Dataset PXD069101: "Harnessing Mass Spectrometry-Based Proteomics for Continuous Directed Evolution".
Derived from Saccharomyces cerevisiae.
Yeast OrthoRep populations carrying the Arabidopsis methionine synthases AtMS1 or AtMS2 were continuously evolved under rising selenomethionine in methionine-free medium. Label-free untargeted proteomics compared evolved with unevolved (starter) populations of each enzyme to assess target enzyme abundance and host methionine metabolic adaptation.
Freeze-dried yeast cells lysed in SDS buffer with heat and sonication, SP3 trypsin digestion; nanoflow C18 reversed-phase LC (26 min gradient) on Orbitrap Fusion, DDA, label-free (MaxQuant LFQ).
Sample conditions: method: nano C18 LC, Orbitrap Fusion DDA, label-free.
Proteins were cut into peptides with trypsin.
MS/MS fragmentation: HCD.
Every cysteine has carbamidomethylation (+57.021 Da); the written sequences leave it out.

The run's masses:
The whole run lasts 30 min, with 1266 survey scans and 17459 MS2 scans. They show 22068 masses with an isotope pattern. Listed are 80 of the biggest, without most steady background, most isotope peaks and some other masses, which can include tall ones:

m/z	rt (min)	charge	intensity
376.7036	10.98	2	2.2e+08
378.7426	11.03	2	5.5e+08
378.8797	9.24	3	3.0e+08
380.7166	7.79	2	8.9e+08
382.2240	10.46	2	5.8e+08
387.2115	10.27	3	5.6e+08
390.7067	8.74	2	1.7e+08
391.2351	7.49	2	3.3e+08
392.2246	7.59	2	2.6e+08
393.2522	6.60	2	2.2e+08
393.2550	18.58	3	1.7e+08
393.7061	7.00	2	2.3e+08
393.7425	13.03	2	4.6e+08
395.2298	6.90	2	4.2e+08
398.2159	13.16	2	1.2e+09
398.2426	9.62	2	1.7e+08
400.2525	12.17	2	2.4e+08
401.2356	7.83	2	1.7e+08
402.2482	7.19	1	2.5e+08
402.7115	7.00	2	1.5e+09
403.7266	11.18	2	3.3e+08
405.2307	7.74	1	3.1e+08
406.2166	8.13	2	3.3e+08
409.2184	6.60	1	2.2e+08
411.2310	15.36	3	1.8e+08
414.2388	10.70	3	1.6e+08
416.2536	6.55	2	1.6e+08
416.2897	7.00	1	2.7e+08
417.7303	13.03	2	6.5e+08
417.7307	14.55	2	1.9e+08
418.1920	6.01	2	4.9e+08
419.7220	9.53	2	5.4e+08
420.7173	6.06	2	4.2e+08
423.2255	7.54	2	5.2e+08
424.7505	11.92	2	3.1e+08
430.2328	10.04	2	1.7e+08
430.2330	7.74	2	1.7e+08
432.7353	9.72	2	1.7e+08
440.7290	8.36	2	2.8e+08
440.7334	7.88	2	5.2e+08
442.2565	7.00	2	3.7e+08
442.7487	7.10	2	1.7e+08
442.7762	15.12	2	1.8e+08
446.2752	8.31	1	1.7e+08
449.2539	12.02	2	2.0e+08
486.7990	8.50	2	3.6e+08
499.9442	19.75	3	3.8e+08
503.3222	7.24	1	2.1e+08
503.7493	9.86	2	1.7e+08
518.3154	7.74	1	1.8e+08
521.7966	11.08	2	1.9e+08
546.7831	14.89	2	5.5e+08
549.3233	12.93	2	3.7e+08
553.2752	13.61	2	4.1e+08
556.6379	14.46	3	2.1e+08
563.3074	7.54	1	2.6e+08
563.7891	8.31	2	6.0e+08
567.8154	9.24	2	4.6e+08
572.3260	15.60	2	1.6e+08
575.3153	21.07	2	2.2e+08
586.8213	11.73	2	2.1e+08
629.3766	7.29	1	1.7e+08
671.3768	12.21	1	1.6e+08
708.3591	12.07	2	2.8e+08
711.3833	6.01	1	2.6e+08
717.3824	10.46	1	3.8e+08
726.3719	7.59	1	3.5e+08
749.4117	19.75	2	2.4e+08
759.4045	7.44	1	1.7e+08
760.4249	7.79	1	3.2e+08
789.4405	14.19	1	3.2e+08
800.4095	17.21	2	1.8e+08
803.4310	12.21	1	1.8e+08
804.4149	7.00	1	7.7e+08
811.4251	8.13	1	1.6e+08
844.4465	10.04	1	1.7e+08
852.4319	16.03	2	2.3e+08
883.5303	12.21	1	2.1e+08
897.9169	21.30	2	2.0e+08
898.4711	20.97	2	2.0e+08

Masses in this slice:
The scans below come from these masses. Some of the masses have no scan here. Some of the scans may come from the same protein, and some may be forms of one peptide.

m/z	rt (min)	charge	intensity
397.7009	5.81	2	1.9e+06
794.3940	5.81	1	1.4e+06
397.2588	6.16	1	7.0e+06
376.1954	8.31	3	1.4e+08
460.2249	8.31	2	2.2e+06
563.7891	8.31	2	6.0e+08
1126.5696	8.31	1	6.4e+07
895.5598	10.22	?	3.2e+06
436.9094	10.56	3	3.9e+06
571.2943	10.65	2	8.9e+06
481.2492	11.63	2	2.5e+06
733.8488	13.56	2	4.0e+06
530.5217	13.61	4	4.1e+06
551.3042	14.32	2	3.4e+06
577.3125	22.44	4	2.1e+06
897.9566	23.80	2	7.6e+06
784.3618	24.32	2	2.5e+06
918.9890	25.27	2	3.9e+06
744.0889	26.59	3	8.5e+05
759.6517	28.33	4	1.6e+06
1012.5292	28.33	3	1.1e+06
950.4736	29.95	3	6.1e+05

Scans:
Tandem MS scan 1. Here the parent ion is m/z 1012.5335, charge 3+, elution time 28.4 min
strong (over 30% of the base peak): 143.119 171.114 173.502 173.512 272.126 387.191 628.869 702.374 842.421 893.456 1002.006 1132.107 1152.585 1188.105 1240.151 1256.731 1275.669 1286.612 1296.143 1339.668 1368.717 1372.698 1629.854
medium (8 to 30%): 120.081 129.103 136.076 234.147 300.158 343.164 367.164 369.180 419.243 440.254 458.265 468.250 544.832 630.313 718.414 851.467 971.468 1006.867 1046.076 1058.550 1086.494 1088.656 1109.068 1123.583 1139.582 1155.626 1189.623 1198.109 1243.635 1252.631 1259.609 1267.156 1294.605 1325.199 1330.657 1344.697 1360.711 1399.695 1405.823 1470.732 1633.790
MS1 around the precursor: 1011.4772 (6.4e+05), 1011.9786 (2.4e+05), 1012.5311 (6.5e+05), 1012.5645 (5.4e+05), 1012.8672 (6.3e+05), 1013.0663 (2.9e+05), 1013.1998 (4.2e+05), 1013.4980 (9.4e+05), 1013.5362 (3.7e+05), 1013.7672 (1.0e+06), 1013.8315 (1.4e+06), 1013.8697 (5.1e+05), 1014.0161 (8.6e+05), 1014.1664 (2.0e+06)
Identified fragments: 234.147 [y2]; 718.414 [y6]; 1256.731 [y11]; 628.869 [y11 2+]; 1046.076 [y18 2+]; 1132.107 [y20 2+]; 1189.623 [y21 2+]; 1240.151 [y22 2+]; 1275.669 [y23 2+]; 1325.199 [y24 2+]; 1368.717 [y25 2+]; 171.114 [b2]; 300.158 [b3]; 387.191 [b4]; 129.103 [y1-H2O]; 458.265 [y4-NH3]; 1267.156 [y23-NH3 2+]; 369.180 [b4-H2O]; 468.250 [b5-H2O]; 143.119 [a2]; 1006.867 [prec-NH3 3+]
Match: GLESVATDATHLLNNQDPLNTIKDQLSK, 0.90
Protein: Sulfite reductase [NADPH] subunit beta (MET5, P47169)

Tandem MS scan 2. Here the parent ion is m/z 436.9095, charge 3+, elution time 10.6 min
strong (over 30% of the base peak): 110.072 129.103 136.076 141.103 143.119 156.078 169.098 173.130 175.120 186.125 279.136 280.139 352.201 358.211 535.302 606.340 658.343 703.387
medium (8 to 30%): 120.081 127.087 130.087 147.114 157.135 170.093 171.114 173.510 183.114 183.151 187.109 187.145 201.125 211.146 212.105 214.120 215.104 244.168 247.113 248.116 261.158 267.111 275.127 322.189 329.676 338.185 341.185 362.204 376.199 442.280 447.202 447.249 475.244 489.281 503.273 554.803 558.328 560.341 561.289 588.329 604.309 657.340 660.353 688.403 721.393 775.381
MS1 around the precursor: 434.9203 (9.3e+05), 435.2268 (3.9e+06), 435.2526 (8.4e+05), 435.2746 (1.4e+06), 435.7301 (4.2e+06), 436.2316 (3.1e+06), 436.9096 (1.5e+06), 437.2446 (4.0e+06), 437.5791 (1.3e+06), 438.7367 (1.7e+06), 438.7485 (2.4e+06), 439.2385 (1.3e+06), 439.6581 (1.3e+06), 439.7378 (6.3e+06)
Identified fragments: 147.114 [y1]; 261.158 [y2]; 358.211 [y3]; 558.328 [y5]; 721.393 [y6]; 554.803 [y9 2+]; 201.125 [b2]; 338.185 [b3]; 475.244 [b4]; 588.329 [b5]; 376.199 [b6 2+]; 129.103 [y1-H2O]; 130.087 [y1-NH3]; 341.185 [y3-NH3]; 703.387 [y6-H2O]; 183.114 [b2-H2O]; 173.130 [a2]; 447.249 [a4]; 110.072 [imm. H]; 136.076 [imm. Y]
Match: SIHHLYSLPNK, 0.99
Protein: Sulfite reductase [NADPH] subunit beta (MET5, P47169)

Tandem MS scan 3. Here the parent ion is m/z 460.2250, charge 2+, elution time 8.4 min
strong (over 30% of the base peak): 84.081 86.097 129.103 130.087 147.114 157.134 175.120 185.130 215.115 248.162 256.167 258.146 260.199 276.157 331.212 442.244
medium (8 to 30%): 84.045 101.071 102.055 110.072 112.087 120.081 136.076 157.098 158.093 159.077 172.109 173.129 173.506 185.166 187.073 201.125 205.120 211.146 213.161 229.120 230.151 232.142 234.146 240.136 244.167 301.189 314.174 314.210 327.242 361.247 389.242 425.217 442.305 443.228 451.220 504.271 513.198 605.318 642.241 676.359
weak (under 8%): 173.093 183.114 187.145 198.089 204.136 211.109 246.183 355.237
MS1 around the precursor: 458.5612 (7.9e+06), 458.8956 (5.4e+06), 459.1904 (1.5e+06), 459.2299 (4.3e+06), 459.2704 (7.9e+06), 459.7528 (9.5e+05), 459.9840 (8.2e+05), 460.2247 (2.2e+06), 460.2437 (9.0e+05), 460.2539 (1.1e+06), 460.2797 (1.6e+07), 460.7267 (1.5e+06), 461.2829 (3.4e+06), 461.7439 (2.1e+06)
Identified fragments: 147.114 [y1]; 260.199 [y2]; 389.242 [y3]; 504.271 [y4]; 605.318 [y5]; 676.359 [y6]; 129.103 [y1-H2O]; 130.087 [y1-NH3]; 513.198 [b5-H2O]; 642.241 [b6-H2O]; 101.071 [a1]; 451.220 [prec-H2O 2+]; 84.045 [imm. E-H2O]; 84.081 [imm. K-NH3]; 86.097 [imm. L/I]; 102.055 [imm. E]
Match: QDATDELK, 0.99
Protein: Peptidyl-prolyl cis-trans isomerase ESS1 (ESS1, P22696)

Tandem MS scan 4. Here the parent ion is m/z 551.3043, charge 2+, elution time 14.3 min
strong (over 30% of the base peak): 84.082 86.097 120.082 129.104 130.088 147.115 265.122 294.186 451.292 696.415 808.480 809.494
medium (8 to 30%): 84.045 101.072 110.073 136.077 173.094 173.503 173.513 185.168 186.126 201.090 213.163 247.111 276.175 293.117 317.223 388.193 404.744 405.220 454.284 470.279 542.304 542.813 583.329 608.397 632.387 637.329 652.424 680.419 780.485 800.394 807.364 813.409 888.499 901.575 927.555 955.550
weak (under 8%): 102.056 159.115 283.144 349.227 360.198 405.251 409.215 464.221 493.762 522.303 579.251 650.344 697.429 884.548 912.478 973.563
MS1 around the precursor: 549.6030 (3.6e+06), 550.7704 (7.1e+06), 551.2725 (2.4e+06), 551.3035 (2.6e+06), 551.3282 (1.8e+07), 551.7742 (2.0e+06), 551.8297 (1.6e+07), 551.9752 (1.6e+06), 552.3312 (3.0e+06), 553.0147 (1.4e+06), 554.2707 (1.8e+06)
Identified fragments: 147.115 [y1]; 317.223 [y3]; 454.284 [y4]; 583.329 [y5]; 696.415 [y6]; 809.494 [y7]; 405.251 [y7 2+]; 293.117 [b2]; 129.104 [y1-H2O]; 130.088 [y1-NH3]; 388.193 [b3-H2O]; 102.056 [a1]; 265.122 [a2]; 542.304 [prec-H2O 2+]; 84.045 [imm. E-H2O]; 84.082 [imm. K-NH3]; 86.097 [imm. L/I]; 110.073 [imm. H]; 136.077 [imm. Y]
Match: EYLLEHGLK, 0.99
Protein: Imidazole glycerol phosphate synthase hisHF (HIS7, P33734)

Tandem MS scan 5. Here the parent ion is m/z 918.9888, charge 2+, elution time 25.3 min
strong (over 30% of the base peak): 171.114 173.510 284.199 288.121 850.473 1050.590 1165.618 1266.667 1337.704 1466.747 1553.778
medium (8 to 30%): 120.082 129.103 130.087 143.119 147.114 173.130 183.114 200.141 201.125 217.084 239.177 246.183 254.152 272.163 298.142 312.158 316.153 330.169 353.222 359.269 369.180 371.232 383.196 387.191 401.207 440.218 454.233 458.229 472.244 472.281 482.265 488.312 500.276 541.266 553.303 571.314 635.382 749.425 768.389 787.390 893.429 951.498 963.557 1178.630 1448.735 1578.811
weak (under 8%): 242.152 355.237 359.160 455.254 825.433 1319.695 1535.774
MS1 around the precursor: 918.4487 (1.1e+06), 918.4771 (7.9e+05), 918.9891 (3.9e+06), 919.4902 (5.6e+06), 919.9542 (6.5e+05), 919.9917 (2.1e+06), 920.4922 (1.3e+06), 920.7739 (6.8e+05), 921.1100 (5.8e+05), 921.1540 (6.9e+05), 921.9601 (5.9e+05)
Identified fragments: 147.114 [y1]; 246.183 [y2]; 359.269 [y3]; 488.312 [y4]; 635.382 [y5]; 749.425 [y6]; 850.473 [y7]; 963.557 [y8]; 1050.590 [y9]; 1165.618 [y10]; 1266.667 [y11]; 1337.704 [y12]; 1466.747 [y13]; 1553.778 [y14]; 171.114 [b2]; 284.199 [b3]; 371.232 [b4]; 500.276 [b5]; 571.314 [b6]; 787.390 [b8]; 129.103 [y1-H2O]; 130.087 [y1-NH3]; 1319.695 [y12-H2O]; 1448.735 [y13-H2O]; 1535.774 [y14-H2O]; 768.389 [y14-H2O 2+]; 353.222 [b4-H2O]; 482.265 [b5-H2O]; 553.303 [b6-H2O]; 143.119 [a2]; 472.281 [a5]; 173.130 [LS-CO internal]; 183.114 [LS-H2O internal]; 201.125 [LS internal]; 217.084 [SE internal]; 254.152 [ALS-H2O internal]; 272.163 [ALS internal]; 288.121 [SEA internal]; 298.142 [DSL-H2O internal]; 312.158 [LSE-H2O internal]; 316.153 [DSL internal]; 330.169 [LSE internal]; 401.207 [ALSE internal]; 120.082 [imm. F]
Match: VALSEATDSLTNFELVK, 0.99
Protein: Sulfite reductase [NADPH] subunit beta (MET5, P47169)

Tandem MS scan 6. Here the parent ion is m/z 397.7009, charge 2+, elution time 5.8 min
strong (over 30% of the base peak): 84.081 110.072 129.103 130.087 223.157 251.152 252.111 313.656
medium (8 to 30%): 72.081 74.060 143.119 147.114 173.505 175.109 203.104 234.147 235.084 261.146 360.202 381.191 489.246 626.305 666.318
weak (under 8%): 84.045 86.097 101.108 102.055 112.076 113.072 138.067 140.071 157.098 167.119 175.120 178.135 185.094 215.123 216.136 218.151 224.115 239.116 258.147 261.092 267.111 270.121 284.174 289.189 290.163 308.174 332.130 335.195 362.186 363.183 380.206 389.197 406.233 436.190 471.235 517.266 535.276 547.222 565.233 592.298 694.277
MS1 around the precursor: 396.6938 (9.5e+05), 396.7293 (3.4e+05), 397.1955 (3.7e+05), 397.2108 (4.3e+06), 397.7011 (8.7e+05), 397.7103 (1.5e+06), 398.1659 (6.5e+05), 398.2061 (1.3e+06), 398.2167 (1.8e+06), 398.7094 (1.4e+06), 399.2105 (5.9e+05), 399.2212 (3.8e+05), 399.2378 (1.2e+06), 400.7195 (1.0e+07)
Identified fragments: 147.114 [y1]; 218.151 [y2]; 289.189 [y3]; 592.298 [y6]; 203.104 [b2]; 129.103 [y1-H2O]; 130.087 [y1-NH3]; 185.094 [b2-H2O]; 74.060 [a1]; 175.109 [a2]; 84.081 [imm. K-NH3]; 101.108 [imm. K]
Match: TTTSDAAK, 0.90
Protein: Flavoprotein-like protein YCP4 (YCP4, P25349)

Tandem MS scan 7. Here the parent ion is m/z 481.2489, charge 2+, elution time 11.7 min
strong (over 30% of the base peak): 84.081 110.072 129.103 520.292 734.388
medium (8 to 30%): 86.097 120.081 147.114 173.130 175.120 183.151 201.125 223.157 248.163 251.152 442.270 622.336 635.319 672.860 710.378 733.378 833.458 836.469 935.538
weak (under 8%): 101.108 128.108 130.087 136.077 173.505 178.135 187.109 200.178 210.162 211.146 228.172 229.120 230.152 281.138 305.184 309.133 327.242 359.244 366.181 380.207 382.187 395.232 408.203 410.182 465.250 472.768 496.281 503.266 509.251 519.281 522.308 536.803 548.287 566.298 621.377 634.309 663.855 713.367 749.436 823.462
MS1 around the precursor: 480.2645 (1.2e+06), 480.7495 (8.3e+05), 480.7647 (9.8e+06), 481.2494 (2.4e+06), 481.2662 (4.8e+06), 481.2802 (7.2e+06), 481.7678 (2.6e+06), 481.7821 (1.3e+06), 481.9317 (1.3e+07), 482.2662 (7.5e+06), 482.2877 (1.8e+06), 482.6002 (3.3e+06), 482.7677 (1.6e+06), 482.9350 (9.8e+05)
Identified fragments: 147.114 [y1]; 248.163 [y2]; 305.184 [y3]; 519.281 [y5]; 634.309 [y6]; 733.378 [y7]; 229.120 [b2]; 129.103 [y1-H2O]; 130.087 [y1-NH3]; 230.152 [y2-H2O]; 201.125 [a2]; 84.081 [imm. K-NH3]; 86.097 [imm. L/I]; 101.108 [imm. K]
Match: DIVDVDGTK, 0.90
Protein: Imidazole glycerol phosphate synthase hisHF (HIS7, P33734)

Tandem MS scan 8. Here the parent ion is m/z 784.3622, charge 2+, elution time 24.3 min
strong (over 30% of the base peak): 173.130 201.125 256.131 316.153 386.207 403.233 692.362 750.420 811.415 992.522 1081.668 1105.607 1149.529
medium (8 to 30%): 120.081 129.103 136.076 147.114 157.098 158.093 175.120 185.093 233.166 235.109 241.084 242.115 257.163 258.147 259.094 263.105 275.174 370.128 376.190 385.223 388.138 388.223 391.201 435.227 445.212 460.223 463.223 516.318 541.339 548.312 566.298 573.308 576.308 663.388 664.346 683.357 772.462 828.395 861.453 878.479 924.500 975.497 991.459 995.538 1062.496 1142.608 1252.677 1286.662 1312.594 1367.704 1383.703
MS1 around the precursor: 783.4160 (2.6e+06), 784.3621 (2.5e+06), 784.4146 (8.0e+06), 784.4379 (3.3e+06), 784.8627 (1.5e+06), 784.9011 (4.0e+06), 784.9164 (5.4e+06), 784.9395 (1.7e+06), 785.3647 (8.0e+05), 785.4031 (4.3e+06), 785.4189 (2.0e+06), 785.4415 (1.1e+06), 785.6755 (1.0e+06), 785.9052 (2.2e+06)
Identified fragments: 175.120 [y1]; 403.233 [y3]; 566.298 [y4]; 828.395 [y6]; 991.459 [y7]; 1062.496 [y8]; 1149.529 [y9]; 1312.594 [y10]; 185.093 [b2]; 256.131 [b3]; 158.093 [y1-NH3]; 385.223 [y3-H2O]; 386.207 [y3-NH3]; 157.098 [a2]; 120.081 [imm. F]; 136.076 [imm. Y]
Match: SPAYSAYFDYLDR, 0.99
Protein: Alpha-1,2 mannosyltransferase KTR1 (KTR1, P27810)
Likely interfering peptide: NAPGSFALFGGNAFAK (2+), giving 147.114 [y1]; 664.346 [y7]; 811.415 [y8]; 924.500 [y9]; 995.538 [y10]; 1142.608 [y11]; 1286.662 [y13]

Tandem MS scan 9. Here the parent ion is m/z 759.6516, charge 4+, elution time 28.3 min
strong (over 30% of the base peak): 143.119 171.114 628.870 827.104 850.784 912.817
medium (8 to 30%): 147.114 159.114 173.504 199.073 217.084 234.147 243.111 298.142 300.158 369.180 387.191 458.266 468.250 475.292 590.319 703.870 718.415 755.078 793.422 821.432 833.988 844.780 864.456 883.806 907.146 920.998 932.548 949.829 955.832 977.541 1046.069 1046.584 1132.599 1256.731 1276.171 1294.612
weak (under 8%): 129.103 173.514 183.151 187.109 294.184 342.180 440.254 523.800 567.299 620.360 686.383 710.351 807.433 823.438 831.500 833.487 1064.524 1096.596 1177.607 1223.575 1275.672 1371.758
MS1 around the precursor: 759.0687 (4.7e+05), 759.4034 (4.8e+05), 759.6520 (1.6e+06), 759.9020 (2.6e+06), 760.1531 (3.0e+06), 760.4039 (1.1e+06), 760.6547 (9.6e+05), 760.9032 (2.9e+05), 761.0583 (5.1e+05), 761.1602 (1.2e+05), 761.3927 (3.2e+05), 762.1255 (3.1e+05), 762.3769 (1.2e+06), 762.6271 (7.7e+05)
The same neutral mass as scan 1, at another charge and at about the same time. Recurring here: that scan's b3, b4, y2, y6, y11, y11 2+, y18 2+ and y23 2+.
Identified fragments: 147.114 [y1]; 234.147 [y2]; 475.292 [y4]; 590.319 [y5]; 718.415 [y6]; 831.500 [y7]; 932.548 [y8]; 1046.584 [y9]; 523.800 [y9 2+]; 1256.731 [y11]; 628.870 [y11 2+]; 1371.758 [y12]; 686.383 [y12 2+]; 807.433 [y14 2+]; 864.456 [y15 2+]; 920.998 [y16 2+]; 977.541 [y17 2+]; 1046.069 [y18 2+]; 1096.596 [y19 2+]; 755.078 [y20 3+]; 793.422 [y21 3+]; 827.104 [y22 3+]; 1275.672 [y23 2+]; 850.784 [y23 3+]; 883.806 [y24 3+]; 912.817 [y25 3+]; 955.832 [y26 3+]; 171.114 [b2]; 300.158 [b3]; 387.191 [b4]; 129.103 [y1-H2O]; 458.266 [y4-NH3]; 620.360 [y11-NH3 2+]; 369.180 [b4-H2O]; 468.250 [b5-H2O]; 143.119 [a2]; 159.114 [SV-CO internal]; 187.109 [SV internal]; 199.073 [ES-H2O internal]; 217.084 [ES internal]; 243.111 [NQ internal]; 342.180 [LNN internal]; 1276.171 [y23 2+ iso1]
Match: GLESVATDATHLLNNQDPLNTIKDQLSK, 0.99
Protein: Sulfite reductase [NADPH] subunit beta (MET5, P47169)

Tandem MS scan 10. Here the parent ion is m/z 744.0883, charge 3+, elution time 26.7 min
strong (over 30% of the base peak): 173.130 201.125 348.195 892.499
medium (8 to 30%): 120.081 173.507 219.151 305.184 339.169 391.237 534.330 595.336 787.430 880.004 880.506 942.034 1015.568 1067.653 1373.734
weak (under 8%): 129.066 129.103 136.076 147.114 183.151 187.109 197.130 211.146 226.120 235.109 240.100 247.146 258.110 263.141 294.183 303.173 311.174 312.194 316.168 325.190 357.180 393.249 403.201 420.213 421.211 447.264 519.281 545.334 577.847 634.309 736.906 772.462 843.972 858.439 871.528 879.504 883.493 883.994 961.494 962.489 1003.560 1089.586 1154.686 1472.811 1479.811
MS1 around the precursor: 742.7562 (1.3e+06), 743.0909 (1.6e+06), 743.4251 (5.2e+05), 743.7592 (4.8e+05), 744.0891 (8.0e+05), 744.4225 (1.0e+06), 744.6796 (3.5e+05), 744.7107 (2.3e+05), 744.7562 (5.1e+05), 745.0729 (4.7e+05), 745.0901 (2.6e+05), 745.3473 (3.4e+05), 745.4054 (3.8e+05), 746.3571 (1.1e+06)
Compared with scan 7, this peptide measures about 1268.76 Da heavier. Recurring here: that scan's y1, y3, y5 and y6.
Identified fragments: 147.114 [y1]; 305.184 [y3]; 420.213 [y4]; 519.281 [y5]; 634.309 [y6]; 961.494 [y9]; 1089.586 [y10]; 1373.734 [y14]; 1472.811 [y15]; 736.906 [y15 2+]; 787.430 [y16 2+]; 843.972 [y17 2+]; 892.499 [y18 2+]; 942.034 [y19 2+]; 1015.568 [y20 2+]; 201.125 [b2]; 348.195 [b3]; 447.264 [b4]; 129.103 [y1-H2O]; 883.493 [y18-H2O 2+]; 883.994 [y18-NH3 2+]; 173.130 [a2]; 183.151 [PL-CO internal]; 197.130 [VP internal]; 211.146 [PL internal]; 219.151 [VF-CO internal]; 247.146 [VF internal]; 294.183 [PLT-H2O internal]; 312.194 [PLT internal]; 120.081 [imm. F]
Match: TVFVPLTVGGGIKDIVDVDGTK, 0.99
Protein: Imidazole glycerol phosphate synthase hisHF (HIS7, P33734)

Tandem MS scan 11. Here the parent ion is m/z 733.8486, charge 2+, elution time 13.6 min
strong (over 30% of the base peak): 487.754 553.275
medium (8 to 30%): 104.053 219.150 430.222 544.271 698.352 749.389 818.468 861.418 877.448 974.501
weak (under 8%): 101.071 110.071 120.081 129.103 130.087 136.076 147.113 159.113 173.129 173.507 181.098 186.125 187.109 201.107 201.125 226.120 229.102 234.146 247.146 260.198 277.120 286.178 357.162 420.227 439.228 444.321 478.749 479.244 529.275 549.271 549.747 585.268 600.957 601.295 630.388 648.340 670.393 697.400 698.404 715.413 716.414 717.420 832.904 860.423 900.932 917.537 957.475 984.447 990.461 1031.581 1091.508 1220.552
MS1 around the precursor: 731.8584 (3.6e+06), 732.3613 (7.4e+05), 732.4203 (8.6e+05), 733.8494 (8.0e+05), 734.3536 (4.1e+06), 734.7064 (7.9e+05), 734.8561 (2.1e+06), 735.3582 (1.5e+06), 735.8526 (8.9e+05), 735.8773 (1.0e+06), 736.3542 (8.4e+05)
Identified fragments: 147.113 [y1]; 544.271 [y5]; 601.295 [y6]; 698.352 [y7]; 861.418 [y8]; 990.461 [y9]; 1091.508 [y10]; 1220.552 [y11]; 247.146 [b2]; 129.103 [y1-H2O]; 130.087 [y1-NH3]; 219.150 [a2]; 120.081 [imm. F]; 136.076 [imm. Y]
Match: VFETEYPGPNGEK, 0.99
Protein: Imidazole glycerol phosphate synthase hisHF (HIS7, P33734)

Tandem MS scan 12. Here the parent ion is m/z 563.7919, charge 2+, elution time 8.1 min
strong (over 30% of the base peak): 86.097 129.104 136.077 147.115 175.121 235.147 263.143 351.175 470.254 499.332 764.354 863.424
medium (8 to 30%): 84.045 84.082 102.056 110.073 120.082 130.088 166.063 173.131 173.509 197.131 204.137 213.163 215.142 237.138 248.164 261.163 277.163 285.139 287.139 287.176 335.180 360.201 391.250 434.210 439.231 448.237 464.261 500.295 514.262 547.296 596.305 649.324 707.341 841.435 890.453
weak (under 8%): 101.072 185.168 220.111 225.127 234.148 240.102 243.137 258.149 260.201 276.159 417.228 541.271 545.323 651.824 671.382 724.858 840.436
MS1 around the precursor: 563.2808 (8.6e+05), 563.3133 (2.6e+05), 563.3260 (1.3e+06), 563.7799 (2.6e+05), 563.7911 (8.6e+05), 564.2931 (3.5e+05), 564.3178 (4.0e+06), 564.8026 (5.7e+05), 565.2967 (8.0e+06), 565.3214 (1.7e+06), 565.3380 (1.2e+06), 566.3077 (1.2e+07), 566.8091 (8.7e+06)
Identified fragments: 147.115 [y1]; 204.137 [y2]; 335.180 [y3]; 890.453 [y8]; 514.262 [y9 2+]; 237.138 [b2]; 129.104 [y1-H2O]; 130.088 [y1-NH3]; 84.045 [imm. Q-NH3]; 84.082 [imm. K-NH3]; 86.097 [imm. L/I]; 101.072 [imm. Q]; 110.073 [imm. H]
Match: VHQQIADMGK, 0.99
Protein: Sulfite reductase [NADPH] subunit beta (MET5, P47169)

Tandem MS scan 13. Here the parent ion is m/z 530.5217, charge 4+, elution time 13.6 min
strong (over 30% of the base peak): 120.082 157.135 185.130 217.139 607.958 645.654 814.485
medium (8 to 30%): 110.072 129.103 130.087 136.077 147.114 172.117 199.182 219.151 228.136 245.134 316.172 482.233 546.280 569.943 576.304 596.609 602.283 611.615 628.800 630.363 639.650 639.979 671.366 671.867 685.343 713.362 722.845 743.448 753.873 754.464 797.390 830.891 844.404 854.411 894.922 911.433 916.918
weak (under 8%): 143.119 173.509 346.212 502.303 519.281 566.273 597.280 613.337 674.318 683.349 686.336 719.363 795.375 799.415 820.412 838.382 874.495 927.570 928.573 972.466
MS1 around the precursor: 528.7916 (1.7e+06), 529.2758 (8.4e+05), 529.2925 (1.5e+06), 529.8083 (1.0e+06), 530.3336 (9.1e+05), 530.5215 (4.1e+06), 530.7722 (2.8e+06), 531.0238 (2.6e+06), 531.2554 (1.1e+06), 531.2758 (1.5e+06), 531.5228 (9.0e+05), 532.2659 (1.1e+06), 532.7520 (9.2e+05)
Identified fragments: 147.114 [y1]; 346.212 [y3]; 576.304 [y5]; 713.362 [y6]; 844.404 [y7]; 972.466 [y8]; 628.800 [y10 2+]; 685.343 [y11 2+]; 753.873 [y12 2+]; 797.390 [y13 2+]; 854.411 [y14 2+]; 569.943 [y14 3+]; 911.433 [y15 2+]; 607.958 [y15 3+]; 645.654 [y16 3+]; 683.349 [y17 3+]; 185.130 [b2]; 613.337 [b6]; 129.103 [y1-H2O]; 130.087 [y1-NH3]; 157.135 [a2]; 228.136 [LN internal]; 110.072 [imm. H]; 120.082 [imm. F]
Match: ALLNNSHLFHQMHTEAQK, 0.99
Protein: Dihydrolipoyl dehydrogenase, mitochondrial (LPD1, P09624)

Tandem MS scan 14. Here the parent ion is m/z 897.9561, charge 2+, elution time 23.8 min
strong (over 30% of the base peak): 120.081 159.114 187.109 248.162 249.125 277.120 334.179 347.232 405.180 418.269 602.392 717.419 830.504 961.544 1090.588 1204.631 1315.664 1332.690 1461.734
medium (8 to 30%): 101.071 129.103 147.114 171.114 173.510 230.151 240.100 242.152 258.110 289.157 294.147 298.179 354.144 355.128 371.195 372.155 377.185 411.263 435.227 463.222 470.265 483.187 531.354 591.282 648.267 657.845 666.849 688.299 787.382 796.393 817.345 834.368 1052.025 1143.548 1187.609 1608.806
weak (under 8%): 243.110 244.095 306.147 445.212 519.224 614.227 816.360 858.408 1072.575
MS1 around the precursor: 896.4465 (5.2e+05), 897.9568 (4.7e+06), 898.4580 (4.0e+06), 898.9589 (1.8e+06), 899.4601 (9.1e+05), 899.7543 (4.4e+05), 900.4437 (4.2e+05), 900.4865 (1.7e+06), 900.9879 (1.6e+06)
Identified fragments: 147.114 [y1]; 248.162 [y2]; 347.232 [y3]; 418.269 [y4]; 531.354 [y5]; 602.392 [y6]; 717.419 [y7]; 830.504 [y8]; 961.544 [y9]; 1090.588 [y10]; 1204.631 [y11]; 1332.690 [y12]; 666.849 [y12 2+]; 1461.734 [y13]; 1608.806 [y14]; 187.109 [b2]; 334.179 [b3]; 463.222 [b4]; 591.282 [b5]; 834.368 [b7]; 129.103 [y1-H2O]; 230.151 [y2-H2O]; 1072.575 [y10-H2O]; 1187.609 [y11-NH3]; 1315.664 [y12-NH3]; 657.845 [y12-H2O 2+]; 796.393 [y14-NH3 2+]; 445.212 [b4-H2O]; 688.299 [b6-NH3]; 816.360 [b7-H2O]; 817.345 [b7-NH3]; 159.114 [a2]; 435.227 [a4]; 171.114 [AV internal]; 240.100 [EQ-H2O internal]; 243.110 [QN internal]; 244.095 [NE internal]; 249.125 [FE-CO internal]; 258.110 [EQ internal]; 277.120 [FE internal]; 354.144 [EQN-H2O internal]; 371.195 [DAIA internal]; 372.155 [EQN internal]; 405.180 [FEQ internal]; 519.224 [FEQN internal]; 101.071 [imm. Q]; 120.081 [imm. F]
Match: SVFEQNEMIDAIAVTK, 0.99
Protein: Large ribosomal subunit protein uL3 (RPL3, P14126)

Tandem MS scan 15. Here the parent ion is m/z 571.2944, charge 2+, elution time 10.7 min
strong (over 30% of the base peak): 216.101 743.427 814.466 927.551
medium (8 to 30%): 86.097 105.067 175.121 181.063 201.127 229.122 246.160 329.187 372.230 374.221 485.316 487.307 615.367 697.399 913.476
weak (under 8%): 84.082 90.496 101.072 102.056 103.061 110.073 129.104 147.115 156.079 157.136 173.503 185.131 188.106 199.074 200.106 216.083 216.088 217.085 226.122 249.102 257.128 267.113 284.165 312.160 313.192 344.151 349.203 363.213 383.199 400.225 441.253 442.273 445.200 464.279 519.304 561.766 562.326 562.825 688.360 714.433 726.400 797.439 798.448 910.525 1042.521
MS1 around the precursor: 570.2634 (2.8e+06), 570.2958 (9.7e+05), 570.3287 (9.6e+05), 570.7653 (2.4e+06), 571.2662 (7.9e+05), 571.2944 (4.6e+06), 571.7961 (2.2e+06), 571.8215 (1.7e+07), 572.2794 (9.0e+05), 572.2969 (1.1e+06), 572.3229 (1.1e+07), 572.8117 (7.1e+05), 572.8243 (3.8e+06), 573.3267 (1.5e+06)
Identified fragments: 147.115 [y1]; 372.230 [y3]; 485.316 [y4]; 697.399 [y6]; 349.203 [y6 2+]; 798.448 [y7]; 913.476 [y8]; 1042.521 [y9]; 229.122 [b2]; 344.151 [b3]; 445.200 [b4]; 129.104 [y1-H2O]; 201.127 [a2]; 84.082 [imm. K-NH3]; 86.097 [imm. L/I]; 101.072 [imm. Q]; 102.056 [imm. E]
Match: VEDTPDLPQK, 0.99
Protein: Sulfite reductase [NADPH] subunit beta (MET5, P47169)

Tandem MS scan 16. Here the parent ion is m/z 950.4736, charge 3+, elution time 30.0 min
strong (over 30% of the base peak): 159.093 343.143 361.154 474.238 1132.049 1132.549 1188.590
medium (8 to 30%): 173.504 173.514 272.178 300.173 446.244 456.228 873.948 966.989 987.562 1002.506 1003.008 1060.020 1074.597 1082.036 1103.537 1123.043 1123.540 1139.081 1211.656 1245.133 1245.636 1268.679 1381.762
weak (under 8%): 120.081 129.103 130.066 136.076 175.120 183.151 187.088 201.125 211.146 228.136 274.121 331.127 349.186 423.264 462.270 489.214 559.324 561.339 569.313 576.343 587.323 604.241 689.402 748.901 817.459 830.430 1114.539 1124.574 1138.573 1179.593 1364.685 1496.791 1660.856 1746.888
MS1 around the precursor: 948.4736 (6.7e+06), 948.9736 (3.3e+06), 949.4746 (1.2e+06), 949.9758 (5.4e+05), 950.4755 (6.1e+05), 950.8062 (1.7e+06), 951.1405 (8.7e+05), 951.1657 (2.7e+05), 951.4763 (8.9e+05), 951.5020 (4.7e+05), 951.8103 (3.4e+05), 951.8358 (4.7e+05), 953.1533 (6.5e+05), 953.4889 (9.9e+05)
Identified fragments: 175.120 [y1]; 349.186 [y3]; 462.270 [y4]; 561.339 [y5]; 689.402 [y6]; 817.459 [y7]; 987.562 [y9]; 1074.597 [y10]; 1211.656 [y11]; 1268.679 [y12]; 1381.762 [y13]; 1496.791 [y14]; 748.901 [y14 2+]; 830.430 [y15 2+]; 1746.888 [y16]; 873.948 [y16 2+]; 966.989 [y17 2+]; 1002.506 [y18 2+]; 1060.020 [y19 2+]; 1132.049 [y21 2+]; 1188.590 [y22 2+]; 1245.133 [y23 2+]; 361.154 [b3]; 474.238 [b4]; 587.323 [b5]; 1123.043 [y21-H2O 2+]; 1123.540 [y21-NH3 2+]; 1179.593 [y22-H2O 2+]; 343.143 [b3-H2O]; 456.228 [b4-H2O]; 569.313 [b5-H2O]; 446.244 [a4]; 559.324 [a5]; 201.125 [LS internal]; 228.136 [QV internal]; 272.178 [WL-CO internal]; 274.121 [SW internal]; 300.173 [WL internal]; 331.127 [GSDA internal]; 136.076 [imm. Y]; 159.093 [imm. W]; 1003.008 [y18 2+ iso1]; 1132.549 [y21 2+ iso1]; 1245.636 [y23 2+ iso1]
Match: SSWLIGSDAWSYDLGHSGIQQVLSSR, 0.99
Protein: Sulfite reductase [NADPH] subunit beta (MET5, P47169)

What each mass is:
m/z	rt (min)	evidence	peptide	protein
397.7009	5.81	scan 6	TTTSDAAK	YCP4
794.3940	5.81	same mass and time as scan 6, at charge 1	TTTSDAAK	YCP4
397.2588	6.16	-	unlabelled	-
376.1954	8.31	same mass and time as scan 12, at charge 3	VHQQIADMGK	MET5
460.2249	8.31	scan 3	QDATDELK	ESS1
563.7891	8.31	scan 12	VHQQIADMGK	MET5
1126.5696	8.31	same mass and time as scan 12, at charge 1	VHQQIADMGK	MET5
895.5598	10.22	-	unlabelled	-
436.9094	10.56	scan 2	SIHHLYSLPNK	MET5
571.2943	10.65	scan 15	VEDTPDLPQK	MET5
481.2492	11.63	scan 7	DIVDVDGTK	HIS7
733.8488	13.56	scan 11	VFETEYPGPNGEK	HIS7
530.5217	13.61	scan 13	ALLNNSHLFHQMHTEAQK	LPD1
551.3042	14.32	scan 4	EYLLEHGLK	HIS7
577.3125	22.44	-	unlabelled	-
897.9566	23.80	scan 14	SVFEQNEMIDAIAVTK	RPL3
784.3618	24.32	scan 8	SPAYSAYFDYLDR	KTR1
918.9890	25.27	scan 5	VALSEATDSLTNFELVK	MET5
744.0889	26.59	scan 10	TVFVPLTVGGGIKDIVDVDGTK	HIS7
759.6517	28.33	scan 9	GLESVATDATHLLNNQDPLNTIKDQLSK	MET5
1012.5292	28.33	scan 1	GLESVATDATHLLNNQDPLNTIKDQLSK	MET5
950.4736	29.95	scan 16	SSWLIGSDAWSYDLGHSGIQQVLSSR	MET5

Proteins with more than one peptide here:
- Scans 1, 2, 5, 9, 12, 15 and 16: 6 peptides of Sulfite reductase [NADPH] subunit beta (MET5, P47169). These scans cover residues 40-67, 83-93, 180-196, 476-501, 997-1006 and 1228-1237 of its 1442 residues.
- Scans 4, 7, 10 and 11: 4 peptides of Imidazole glycerol phosphate synthase hisHF (HIS7, P33734). These scans cover residues 322-343, 420-432 and 538-546 of its 552 residues.